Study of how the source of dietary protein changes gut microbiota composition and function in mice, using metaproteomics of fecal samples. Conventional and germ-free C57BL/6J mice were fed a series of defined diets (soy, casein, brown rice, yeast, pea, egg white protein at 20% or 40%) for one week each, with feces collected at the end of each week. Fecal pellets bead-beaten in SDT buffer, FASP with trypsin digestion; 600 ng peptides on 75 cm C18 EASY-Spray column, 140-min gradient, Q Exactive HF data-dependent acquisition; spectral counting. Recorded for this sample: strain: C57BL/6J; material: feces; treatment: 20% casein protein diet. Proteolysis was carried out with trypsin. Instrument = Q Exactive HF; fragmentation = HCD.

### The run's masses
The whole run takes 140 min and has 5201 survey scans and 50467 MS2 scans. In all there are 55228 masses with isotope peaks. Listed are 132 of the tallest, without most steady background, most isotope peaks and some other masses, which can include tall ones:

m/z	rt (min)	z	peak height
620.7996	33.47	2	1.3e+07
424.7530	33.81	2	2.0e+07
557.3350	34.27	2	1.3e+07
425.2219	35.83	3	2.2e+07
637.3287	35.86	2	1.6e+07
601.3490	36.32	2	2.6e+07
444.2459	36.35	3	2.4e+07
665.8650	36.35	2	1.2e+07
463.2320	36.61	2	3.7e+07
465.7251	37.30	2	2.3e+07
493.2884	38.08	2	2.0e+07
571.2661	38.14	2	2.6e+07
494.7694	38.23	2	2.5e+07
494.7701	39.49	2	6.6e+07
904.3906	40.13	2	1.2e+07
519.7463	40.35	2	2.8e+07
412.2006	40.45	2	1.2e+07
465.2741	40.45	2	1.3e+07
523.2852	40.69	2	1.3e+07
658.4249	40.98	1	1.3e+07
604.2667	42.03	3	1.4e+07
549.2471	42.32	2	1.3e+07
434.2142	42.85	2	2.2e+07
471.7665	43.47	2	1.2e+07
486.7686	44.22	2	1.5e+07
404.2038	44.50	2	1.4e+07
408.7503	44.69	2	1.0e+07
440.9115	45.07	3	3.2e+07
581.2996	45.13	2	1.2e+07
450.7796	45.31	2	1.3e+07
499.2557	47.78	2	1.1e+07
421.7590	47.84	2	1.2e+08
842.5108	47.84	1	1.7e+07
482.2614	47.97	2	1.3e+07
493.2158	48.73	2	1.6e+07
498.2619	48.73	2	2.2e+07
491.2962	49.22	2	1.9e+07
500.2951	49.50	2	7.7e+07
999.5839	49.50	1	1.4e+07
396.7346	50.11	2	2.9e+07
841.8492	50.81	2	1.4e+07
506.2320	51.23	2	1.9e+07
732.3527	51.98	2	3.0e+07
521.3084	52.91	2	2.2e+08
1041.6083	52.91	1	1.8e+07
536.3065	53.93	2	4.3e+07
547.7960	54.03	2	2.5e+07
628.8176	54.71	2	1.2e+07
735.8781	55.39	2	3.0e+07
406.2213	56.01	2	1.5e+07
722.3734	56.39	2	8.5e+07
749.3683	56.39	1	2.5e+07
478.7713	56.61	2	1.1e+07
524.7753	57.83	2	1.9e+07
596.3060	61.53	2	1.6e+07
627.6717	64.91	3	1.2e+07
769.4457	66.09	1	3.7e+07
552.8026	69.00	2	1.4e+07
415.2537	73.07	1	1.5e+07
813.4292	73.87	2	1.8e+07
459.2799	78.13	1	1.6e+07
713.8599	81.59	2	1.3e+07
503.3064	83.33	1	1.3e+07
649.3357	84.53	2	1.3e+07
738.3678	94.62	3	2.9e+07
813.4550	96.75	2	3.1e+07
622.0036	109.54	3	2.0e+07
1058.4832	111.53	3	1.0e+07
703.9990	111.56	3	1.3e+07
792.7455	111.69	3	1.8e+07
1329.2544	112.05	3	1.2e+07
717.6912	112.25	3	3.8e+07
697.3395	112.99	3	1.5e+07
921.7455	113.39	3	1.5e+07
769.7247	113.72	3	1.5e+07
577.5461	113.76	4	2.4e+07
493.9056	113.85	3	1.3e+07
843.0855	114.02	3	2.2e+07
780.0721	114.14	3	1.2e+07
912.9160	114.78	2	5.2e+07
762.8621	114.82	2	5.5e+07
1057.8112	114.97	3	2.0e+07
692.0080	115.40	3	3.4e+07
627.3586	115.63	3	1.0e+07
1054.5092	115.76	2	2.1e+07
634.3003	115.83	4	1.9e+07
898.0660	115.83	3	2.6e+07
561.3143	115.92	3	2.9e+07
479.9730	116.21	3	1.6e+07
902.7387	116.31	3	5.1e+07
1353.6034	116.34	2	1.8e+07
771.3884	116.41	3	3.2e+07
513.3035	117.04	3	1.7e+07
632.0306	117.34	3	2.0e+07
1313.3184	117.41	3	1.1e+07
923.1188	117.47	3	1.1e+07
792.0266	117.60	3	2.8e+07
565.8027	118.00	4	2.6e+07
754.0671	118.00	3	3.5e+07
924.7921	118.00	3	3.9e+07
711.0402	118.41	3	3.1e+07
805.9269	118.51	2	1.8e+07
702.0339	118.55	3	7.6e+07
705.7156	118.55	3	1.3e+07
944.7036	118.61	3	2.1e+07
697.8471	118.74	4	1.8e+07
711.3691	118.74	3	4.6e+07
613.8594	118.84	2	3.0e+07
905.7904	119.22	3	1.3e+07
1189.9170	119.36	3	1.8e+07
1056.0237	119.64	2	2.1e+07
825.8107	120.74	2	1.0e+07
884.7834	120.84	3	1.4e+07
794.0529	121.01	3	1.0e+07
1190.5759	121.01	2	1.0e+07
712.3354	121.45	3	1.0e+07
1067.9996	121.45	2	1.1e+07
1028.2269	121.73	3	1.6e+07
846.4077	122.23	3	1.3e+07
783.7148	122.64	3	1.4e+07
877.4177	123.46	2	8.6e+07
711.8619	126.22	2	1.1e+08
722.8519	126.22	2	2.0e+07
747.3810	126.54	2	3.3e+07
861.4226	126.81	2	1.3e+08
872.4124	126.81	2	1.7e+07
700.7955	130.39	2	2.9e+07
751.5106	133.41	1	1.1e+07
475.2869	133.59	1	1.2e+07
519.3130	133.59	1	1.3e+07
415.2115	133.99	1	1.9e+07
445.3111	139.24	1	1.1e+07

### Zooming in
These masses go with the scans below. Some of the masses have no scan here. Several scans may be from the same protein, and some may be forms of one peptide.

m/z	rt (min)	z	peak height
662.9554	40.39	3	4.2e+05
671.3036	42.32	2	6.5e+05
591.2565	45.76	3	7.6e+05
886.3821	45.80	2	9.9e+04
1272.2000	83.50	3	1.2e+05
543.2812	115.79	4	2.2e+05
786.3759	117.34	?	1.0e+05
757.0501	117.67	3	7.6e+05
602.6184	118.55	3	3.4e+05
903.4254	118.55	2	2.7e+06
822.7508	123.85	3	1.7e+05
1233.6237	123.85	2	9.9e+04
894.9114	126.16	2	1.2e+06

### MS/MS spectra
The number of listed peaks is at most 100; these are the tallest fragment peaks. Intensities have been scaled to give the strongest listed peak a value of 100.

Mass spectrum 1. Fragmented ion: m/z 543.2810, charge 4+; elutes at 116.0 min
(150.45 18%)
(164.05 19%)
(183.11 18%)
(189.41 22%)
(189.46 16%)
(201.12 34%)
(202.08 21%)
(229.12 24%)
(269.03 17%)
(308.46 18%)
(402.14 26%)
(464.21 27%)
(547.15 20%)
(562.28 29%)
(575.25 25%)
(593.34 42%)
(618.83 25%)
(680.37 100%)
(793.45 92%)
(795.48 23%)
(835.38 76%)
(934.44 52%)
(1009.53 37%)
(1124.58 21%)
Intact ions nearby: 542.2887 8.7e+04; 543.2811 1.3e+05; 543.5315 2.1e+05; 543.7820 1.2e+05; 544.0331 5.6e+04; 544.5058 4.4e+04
Identified fragments:
593.34	y5
680.37	y6 +S
793.45	y7 +L
1009.53	y9 +SE
562.28	y10++ +N
618.83	y11++ +L
464.21	b4
835.38	b7 +LEE
934.44	b8 +V
183.11	internal LS-H2O
201.12	internal LS
202.08	internal NS
229.12	internal DL
Assignment: YGKDLEEVLNSELSGNFKK
ID confidence: good, 90%
Other candidates: none close

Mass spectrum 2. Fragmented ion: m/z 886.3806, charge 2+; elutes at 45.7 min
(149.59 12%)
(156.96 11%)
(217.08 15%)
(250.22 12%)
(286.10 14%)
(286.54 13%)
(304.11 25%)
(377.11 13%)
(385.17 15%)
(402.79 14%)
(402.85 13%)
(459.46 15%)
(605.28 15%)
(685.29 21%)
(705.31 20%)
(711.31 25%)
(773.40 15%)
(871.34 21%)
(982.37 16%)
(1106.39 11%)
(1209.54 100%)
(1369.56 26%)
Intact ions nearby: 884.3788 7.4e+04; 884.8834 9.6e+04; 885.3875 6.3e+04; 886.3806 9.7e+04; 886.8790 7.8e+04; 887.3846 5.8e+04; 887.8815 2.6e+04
Identified fragments:
711.31	y6
871.34	y7 +C[+57.0215]
1209.54	y10 +PLQ
605.28	y10++
1369.56	y11 +C[+57.0215]
685.29	y11++
217.08	b2 +TD
304.11	b3 +S
982.37	y8-NH3
286.10	b3-H2O
385.17	b4-H2O
Assignment: TDSVC[+57.0215]PLQC[+57.0215]PAHSHY
ID confidence: good, 90%
Other candidates: none close

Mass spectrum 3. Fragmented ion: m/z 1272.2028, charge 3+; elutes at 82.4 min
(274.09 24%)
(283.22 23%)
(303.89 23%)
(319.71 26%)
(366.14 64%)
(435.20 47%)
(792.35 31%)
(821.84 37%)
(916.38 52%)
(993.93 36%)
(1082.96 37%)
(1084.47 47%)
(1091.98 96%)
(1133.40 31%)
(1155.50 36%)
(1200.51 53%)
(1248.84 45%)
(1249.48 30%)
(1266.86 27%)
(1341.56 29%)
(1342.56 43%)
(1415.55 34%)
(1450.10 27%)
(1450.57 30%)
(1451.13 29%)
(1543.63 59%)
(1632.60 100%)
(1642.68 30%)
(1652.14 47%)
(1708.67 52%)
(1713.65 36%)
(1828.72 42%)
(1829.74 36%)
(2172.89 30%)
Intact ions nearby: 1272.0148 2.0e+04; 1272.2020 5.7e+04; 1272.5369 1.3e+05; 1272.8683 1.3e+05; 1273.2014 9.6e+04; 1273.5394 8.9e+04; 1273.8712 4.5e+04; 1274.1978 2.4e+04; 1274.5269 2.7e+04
Identified fragments:
435.20	y4
792.35	y7 +KND
1084.47	y9 +YE
1155.50	y10 +A
1642.68	y14
821.84	y14++
993.93	y17++ +C[+57.0215]LA
1091.98	y19++ +PV
1200.51	y21++ +GC[+57.0215]
1341.56	y24++ +GPQ
1450.10	y26++ +GC[+57.0215]
916.38	b10
1415.55	b15
1632.60	b17 +GC[+57.0215]
1828.72	b19 +PV
2172.89	b22 +C[+57.0215]LA
1082.96	y19-H2O++
Assignment: APGSSLGC[+57.0215]GEGC[+57.0215]GPQGC[+57.0215]PVC[+57.0215]LAEETQAYEKNDAC[+57.0215]GK
ID confidence: good, 90%
Other candidates: none close

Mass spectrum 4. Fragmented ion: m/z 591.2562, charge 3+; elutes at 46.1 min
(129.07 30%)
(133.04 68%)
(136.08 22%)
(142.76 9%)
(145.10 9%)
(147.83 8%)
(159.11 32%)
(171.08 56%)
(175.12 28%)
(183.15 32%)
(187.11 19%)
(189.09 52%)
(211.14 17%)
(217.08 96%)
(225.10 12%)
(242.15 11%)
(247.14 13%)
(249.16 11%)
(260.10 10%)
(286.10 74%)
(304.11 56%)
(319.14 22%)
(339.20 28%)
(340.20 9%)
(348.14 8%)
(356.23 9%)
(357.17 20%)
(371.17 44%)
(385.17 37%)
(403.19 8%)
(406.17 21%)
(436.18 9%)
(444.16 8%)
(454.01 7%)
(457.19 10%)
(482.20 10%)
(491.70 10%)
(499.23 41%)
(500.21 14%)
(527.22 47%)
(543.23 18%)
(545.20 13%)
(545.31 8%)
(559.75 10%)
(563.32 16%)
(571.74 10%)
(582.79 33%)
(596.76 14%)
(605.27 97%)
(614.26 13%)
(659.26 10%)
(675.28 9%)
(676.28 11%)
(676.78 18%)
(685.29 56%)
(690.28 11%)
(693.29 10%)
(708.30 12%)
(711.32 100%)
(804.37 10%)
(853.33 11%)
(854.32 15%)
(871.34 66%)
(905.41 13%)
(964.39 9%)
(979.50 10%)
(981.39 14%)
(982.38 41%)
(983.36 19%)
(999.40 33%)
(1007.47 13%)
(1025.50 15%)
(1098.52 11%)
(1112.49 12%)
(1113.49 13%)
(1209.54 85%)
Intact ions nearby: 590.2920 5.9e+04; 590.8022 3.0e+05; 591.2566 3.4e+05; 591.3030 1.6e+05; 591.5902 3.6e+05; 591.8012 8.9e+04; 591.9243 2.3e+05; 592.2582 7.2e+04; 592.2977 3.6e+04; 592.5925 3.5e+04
The same neutral mass as scan 2, in a different charge state and at about the same time. Shared peaks include that scan's b2, b3, y6, y7, y10, y10++ and y11++.
Identified fragments:
319.14	y2 +HY
406.17	y3 +S
543.23	y4 +H
614.26	y5 +A
711.32	y6 +P
871.34	y7 +C[+57.0215]
436.18	y7++
999.40	y8 +Q
500.21	y8++
1112.49	y9 +L
1209.54	y10 +P
605.27	y10++
685.29	y11++ +C[+57.0215]
217.08	b2 +TD
304.11	b3 +S
403.19	b4 +V
853.33	y7-H2O
981.39	y8-H2O
982.38	y8-NH3
596.76	y10-NH3++
676.28	y11-H2O++
676.78	y11-NH3++
286.10	b3-H2O
385.17	b4-H2O
545.20	b5-H2O
675.28	b12-NH3++
189.09	a2
159.11	internal SV-CO
183.15	internal PL-CO
187.11	internal SV
211.14	internal PL
225.10	internal HS
242.15	internal LQ
260.10	internal VC[+57.0215]
339.20	internal PLQ
371.17	internal C[+57.0215]PL
499.23	internal C[+57.0215]PLQ
133.04	immonium C(cam)
136.08	immonium Y
1113.49	y9 isotope
Assignment: TDSVC[+57.0215]PLQC[+57.0215]PAHSHY
ID confidence: firm, 99%
Other candidates: none close

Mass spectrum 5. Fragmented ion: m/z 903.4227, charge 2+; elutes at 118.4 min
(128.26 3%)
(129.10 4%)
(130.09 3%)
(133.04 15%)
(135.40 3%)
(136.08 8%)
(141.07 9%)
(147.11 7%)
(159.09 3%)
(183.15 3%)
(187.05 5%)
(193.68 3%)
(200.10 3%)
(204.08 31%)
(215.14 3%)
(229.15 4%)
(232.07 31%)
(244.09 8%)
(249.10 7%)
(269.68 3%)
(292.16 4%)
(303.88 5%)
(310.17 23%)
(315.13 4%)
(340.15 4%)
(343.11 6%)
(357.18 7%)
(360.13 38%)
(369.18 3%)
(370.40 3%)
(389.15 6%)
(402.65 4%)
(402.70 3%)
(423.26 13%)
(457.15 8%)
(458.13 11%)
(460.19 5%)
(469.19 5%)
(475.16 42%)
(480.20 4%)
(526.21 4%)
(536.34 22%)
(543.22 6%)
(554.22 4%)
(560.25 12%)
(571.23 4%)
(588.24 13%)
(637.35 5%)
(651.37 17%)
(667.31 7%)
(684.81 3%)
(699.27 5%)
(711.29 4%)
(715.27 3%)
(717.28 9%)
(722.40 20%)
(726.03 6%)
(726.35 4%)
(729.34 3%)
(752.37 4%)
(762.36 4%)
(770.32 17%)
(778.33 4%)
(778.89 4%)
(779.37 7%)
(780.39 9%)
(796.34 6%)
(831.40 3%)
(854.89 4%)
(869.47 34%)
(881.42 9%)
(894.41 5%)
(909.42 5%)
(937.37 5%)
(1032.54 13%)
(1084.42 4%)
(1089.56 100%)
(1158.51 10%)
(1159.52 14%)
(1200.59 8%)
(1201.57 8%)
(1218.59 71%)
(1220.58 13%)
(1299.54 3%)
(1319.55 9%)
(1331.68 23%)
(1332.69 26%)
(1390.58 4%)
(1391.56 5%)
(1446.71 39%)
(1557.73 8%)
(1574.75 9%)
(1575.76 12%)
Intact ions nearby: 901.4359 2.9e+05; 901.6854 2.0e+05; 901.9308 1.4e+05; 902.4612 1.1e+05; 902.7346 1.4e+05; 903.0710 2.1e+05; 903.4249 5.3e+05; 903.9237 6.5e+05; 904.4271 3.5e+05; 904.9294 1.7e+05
Identified fragments:
147.11	y1 +K
310.17	y2 +Y
423.26	y3 +L
536.34	y4 +L
651.37	y5 +D
722.40	y6 +A
869.47	y7 +F
1032.54	y8 +Y
1089.56	y9 +G
1218.59	y10 +E
1331.68	y11 +L
1446.71	y12 +D
1574.75	y13 +Q
232.07	b2 +C[+57.0215]A
360.13	b3 +Q
475.16	b4 +D
588.24	b5 +L
717.28	b6 +E
937.37	b8 +GY
1084.42	b9 +F
129.10	y1-H2O
130.09	y1-NH3
292.16	y2-H2O
1200.59	y10-H2O
1201.57	y10-NH3
1557.73	y13-NH3
778.89	y13-H2O++
779.37	y13-NH3++
457.15	b4-H2O
458.13	b4-NH3
699.27	b6-H2O
133.04	a1
204.08	a2
560.25	a5
894.41	prec-H2O++
244.09	internal QD
315.13	internal AQD
357.18	internal QDL
136.08	immonium Y
1332.69	y11 isotope
1575.76	y13 isotope
Assignment: C[+57.0215]AQDLEGYFADLLYK
ID confidence: firm, 99%
Other candidates: none close

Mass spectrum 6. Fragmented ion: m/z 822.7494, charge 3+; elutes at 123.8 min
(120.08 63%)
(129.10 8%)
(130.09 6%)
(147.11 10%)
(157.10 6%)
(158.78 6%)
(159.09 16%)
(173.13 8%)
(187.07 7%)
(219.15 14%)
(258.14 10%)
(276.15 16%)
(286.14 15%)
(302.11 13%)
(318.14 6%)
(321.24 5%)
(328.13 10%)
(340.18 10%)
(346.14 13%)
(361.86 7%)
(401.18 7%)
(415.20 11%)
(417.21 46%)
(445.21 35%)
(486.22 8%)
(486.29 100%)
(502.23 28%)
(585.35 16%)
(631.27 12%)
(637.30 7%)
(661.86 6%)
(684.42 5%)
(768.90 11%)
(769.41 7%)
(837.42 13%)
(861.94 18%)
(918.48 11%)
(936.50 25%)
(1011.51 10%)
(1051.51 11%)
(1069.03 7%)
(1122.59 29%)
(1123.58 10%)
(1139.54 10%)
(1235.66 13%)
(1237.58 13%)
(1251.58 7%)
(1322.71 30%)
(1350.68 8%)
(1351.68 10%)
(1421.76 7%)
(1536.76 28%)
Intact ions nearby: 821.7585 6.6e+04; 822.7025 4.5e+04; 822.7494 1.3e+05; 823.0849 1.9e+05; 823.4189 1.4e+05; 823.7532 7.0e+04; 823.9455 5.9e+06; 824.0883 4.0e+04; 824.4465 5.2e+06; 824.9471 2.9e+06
Identified fragments:
147.11	y1 +K
276.15	y2 +E
486.29	y4 +PL
585.35	y5 +V
684.42	y6 +V
936.50	y8 +DH
1122.59	y9 +W
1235.66	y10 +L
1322.71	y11 +S
661.86	y11++
1421.76	y12 +V
768.90	y13++ +D
861.94	y14++ +W
918.48	y15++ +I
1011.51	y17++ +GE
346.14	b3 +[-17.0265]-QSF
445.21	b4 +V
502.23	b5 +G
631.27	b6 +E
129.10	y1-H2O
130.09	y1-NH3
258.14	y2-H2O
328.13	b3-H2O
318.14	a3
417.21	a4
157.10	internal VG
187.07	internal GE
286.14	internal VGE
302.11	internal WD
340.18	internal PLE
401.18	internal WDV
415.20	internal IWD
120.08	immonium F
159.09	immonium W
Assignment: [-17.0265]-QSFVGEIWDVSLWDHVVPLEK
ID confidence: firm, 99%
Other candidates: none close

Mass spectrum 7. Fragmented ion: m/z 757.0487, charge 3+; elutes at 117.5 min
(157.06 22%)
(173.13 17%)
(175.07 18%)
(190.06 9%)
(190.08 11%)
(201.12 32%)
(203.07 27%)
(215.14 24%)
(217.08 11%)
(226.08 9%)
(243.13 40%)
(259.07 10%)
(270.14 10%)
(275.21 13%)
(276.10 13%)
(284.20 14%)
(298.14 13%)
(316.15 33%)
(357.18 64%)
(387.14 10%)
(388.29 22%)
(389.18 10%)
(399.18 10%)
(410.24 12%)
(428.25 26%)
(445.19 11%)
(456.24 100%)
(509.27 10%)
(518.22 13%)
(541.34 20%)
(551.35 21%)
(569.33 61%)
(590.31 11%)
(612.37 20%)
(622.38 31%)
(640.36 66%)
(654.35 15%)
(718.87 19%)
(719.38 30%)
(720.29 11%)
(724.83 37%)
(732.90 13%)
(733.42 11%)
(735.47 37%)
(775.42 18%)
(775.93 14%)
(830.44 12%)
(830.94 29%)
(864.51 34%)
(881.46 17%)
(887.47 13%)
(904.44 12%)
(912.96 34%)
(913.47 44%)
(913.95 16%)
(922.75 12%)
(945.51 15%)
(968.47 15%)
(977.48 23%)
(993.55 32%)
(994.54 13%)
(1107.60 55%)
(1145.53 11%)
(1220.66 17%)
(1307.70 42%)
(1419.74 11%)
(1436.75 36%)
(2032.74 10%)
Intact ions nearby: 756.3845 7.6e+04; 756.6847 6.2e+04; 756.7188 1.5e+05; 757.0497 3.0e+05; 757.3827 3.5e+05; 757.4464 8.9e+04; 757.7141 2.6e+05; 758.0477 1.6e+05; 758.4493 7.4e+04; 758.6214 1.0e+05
Identified fragments:
275.21	y2 +KK
388.29	y3 +L
551.35	y4 +Y
622.38	y5 +A
735.47	y6 +L
864.51	y7 +E
993.55	y8 +E
1107.60	y9 +N
1220.66	y10 +L
1307.70	y11 +S
654.35	y11++
1436.75	y12 +E
718.87	y12++
775.42	y13++ +I
912.96	y15++ +M[+15.9949]Q
977.48	y16++ +E
203.07	b2 +SD
316.15	b3 +L
445.19	b4 +E
720.29	b6 +M[+15.9949]Q
1419.74	y12-NH3
830.44	y14-H2O++
830.94	y14-NH3++
904.44	y15-NH3++
968.47	y16-H2O++
298.14	b3-H2O
175.07	a2
357.18	internal LNE
389.18	internal M[+15.9949]QI
719.38	y12++ isotope
913.47	y15++ isotope
Assignment: SDLEM[+15.9949]QIESLNEELAYLKK
ID confidence: firm, 99%
Other candidates: none close

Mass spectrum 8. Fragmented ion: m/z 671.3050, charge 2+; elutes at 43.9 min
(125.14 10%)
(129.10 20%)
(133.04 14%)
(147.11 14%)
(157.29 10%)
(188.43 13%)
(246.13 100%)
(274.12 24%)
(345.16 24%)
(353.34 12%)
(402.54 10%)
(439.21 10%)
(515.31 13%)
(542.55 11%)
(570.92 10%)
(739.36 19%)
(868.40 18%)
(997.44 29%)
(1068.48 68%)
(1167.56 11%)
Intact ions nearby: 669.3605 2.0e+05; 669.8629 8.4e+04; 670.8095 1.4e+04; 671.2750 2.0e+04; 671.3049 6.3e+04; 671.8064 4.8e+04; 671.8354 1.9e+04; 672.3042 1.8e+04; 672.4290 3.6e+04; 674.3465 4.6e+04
Identified fragments:
147.11	y1 +K
439.21	y3 +YE
739.36	y6 +TQA
868.40	y7 +E
997.44	y8 +E
1068.48	y9 +A
274.12	b2 +C[+57.0215]L
345.16	b3 +A
129.10	y1-H2O
133.04	a1
246.13	a2
Assignment: C[+57.0215]LAEETQAYEK
ID confidence: firm, 99%
Other candidates: none close

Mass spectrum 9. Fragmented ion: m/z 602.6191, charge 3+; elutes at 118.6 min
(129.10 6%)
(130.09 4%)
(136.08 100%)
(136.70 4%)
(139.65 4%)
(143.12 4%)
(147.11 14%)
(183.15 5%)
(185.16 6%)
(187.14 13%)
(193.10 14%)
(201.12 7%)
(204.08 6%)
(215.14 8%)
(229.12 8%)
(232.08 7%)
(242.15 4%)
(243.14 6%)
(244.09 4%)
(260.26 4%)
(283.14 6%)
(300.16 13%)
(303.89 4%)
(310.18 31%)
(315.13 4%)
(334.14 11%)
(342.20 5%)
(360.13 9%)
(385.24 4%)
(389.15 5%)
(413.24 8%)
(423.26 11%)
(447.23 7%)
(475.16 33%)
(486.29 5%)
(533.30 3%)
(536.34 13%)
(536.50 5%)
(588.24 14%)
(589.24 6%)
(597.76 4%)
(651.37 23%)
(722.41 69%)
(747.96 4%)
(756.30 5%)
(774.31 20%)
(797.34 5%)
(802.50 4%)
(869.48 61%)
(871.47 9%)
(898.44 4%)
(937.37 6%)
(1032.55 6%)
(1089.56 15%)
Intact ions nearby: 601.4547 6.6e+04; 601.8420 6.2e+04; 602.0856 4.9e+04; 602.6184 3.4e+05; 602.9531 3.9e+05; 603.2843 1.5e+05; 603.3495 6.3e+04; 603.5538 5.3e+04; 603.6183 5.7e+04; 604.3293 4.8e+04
Same neutral mass as scan 5, in a different charge state and at about the same time. Shared peaks include scan 5's y2, y3, y4, y5, y6, y7, y8 and y9.
Identified fragments:
147.11	y1 +K
310.18	y2 +Y
423.26	y3 +L
536.34	y4 +L
651.37	y5 +D
722.41	y6 +A
869.48	y7 +F
1032.55	y8 +Y
1089.56	y9 +G
232.08	b2 +C[+57.0215]A
360.13	b3 +Q
475.16	b4 +D
588.24	b5 +L
774.31	b7 +EG
937.37	b8 +Y
129.10	y1-H2O
130.09	y1-NH3
756.30	b7-H2O
204.08	a2
201.12	internal DL-CO
215.14	internal LE-CO
229.12	internal DL
243.14	internal LE
244.09	internal QD
300.16	internal LEG
315.13	internal AQD
334.14	internal FAD
342.20	internal DLL
413.24	internal ADLL
136.08	immonium Y
Assignment: C[+57.0215]AQDLEGYFADLLYK
ID confidence: firm, 99%
Other candidates: none close

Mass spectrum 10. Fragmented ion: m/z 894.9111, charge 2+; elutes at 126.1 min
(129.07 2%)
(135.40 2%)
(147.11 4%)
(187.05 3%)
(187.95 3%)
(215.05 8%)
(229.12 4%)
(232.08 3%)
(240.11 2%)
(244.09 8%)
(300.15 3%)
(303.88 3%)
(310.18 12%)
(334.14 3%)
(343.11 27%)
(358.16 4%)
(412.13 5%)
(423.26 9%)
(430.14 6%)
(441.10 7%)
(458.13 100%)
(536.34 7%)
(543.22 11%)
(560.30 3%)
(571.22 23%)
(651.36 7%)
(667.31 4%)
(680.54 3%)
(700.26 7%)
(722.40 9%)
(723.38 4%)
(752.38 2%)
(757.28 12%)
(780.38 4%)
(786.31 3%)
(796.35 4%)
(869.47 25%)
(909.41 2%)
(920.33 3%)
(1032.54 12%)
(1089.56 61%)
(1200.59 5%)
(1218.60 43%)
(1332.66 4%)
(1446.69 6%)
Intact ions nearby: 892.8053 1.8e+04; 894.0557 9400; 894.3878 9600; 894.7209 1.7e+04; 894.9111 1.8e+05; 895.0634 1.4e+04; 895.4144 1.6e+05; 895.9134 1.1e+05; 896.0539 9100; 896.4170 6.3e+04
Against scan 5, the neutral mass is about 17.02 Da lighter. Recurring here: scan 5's y4, y5, y6, y7, y8, y9, y10 and y12. Shifted by that mass: scan 5's b2 to 215.05, b3 to 343.11, b4 to 458.13, b5 to 571.22, b6 to 700.26.
Identified fragments:
147.11	y1 +K
310.18	y2 +Y
423.26	y3 +L
536.34	y4 +L
651.36	y5 +D
722.40	y6 +A
869.47	y7 +F
1032.54	y8 +Y
1089.56	y9 +G
1218.60	y10 +E
1446.69	y12 +DL
215.05	b2 +C[+39.9949]A
343.11	b3 +Q
458.13	b4 +D
571.22	b5 +L
700.26	b6 +E
757.28	b7 +G
1200.59	y10-H2O
441.10	b4-NH3
187.05	a2
430.14	a4
543.22	a5
229.12	internal DL
244.09	internal QD
300.15	internal LEG
334.14	internal FAD
358.16	internal DLE
Assignment: C[+39.9949]AQDLEGYFADLLYK
ID confidence: fair, 75%
Other candidates: none close

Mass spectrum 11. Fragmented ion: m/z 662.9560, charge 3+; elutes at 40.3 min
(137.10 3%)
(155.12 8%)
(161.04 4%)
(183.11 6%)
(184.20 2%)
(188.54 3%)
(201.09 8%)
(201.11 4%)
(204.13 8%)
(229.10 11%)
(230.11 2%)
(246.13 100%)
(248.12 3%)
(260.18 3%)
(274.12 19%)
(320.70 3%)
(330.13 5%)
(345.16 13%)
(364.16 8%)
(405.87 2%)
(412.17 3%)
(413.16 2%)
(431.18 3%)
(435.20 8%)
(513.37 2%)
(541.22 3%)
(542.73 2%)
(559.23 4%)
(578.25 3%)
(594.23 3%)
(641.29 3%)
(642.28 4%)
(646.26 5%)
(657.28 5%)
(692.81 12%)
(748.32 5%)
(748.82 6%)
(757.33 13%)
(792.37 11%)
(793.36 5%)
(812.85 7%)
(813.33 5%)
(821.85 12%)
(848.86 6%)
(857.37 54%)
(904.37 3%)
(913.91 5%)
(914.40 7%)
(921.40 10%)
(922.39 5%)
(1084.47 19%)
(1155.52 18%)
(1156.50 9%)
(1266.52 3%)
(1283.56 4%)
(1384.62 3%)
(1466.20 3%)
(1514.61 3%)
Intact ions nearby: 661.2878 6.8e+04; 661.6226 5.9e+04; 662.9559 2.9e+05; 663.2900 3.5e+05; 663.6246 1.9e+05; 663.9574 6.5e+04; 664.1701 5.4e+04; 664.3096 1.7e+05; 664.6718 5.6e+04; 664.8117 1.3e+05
Compared with scan 8, the neutral mass is about 645.25 Da heavier. The peaks in common include that scan's b2 and b3. Moved by the same mass: scan 8's y1 to 792.37 (y7 here), y3 to 1084.47 (y9 here), y6 to 1384.62 (y12 here).
Identified fragments:
204.13	y2 +GK
364.16	y3 +C[+57.0215]
435.20	y4 +A
792.37	y7 +KND
921.40	y8 +E
1084.47	y9 +Y
1155.52	y10 +A
578.25	y10++
1283.56	y11 +Q
642.28	y11++
1384.62	y12 +T
692.81	y12++
757.33	y13++ +E
821.85	y14++ +E
857.37	y15++ +A
913.91	y16++ +L
274.12	b2 +C[+57.0215]L
345.16	b3 +A
646.26	y6-H2O
904.37	y8-NH3
1266.52	y11-NH3
748.32	y13-H2O++
748.82	y13-NH3++
812.85	y14-H2O++
813.33	y14-NH3++
848.86	y15-NH3++
246.13	a2
657.28	prec-NH3+++
201.09	internal AE
230.11	internal TQ
330.13	internal AEE
431.18	internal AEET
Assignment: C[+57.0215]LAEETQAYEKNDAC[+57.0215]GK
ID confidence: firm, 99%
Other candidates: none close

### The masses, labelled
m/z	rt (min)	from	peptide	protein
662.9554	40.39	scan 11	C[+57.0215]LAEETQAYEKNDAC[+57.0215]GK	Fcgbp
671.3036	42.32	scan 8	C[+57.0215]LAEETQAYEK	Fcgbp
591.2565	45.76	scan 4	TDSVC[+57.0215]PLQC[+57.0215]PAHSHY	Fcgbp
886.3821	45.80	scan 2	TDSVC[+57.0215]PLQC[+57.0215]PAHSHY	Fcgbp
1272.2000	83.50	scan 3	APGSSLGC[+57.0215]GEGC[+57.0215]GPQGC[+57.0215]PVC[+57.0215]LAEETQAYEKNDAC[+57.0215]GK	Fcgbp
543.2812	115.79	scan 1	YGKDLEEVLNSELSGNFKK	Anxa13
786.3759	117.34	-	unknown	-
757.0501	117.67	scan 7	SDLEM[+15.9949]QIESLNEELAYLKK	Krt10 (or a close relative), a contaminant
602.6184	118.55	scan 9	C[+57.0215]AQDLEGYFADLLYK	Anxa13
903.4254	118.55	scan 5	C[+57.0215]AQDLEGYFADLLYK	Anxa13
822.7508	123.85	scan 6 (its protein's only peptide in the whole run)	[-17.0265]-QSFVGEIWDVSLWDHVVPLEK	Mptx1 (rests on one peptide)
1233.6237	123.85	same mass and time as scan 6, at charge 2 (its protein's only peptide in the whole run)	[-17.0265]-QSFVGEIWDVSLWDHVVPLEK	Mptx1 (rests on one peptide)
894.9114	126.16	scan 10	C[+39.9949]AQDLEGYFADLLYK (uncertain)	Anxa13, if the peptide is right

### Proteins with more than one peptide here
- Scans 1, 5 and 9: 2 peptides of Annexin A13 (Anxa13, Q99JG3, Mus musculus). These scans cover residues 61-79 and 243-257 of its 317 residues. Scan 10 may belong here too.
- Scans 2, 3, 4, 8 and 11: 4 peptides of Mucin-2 (Fcgbp, E9Q9C6, Mus musculus). These scans cover residues 2195-2230 and 2291-2305 of its 2583 residues.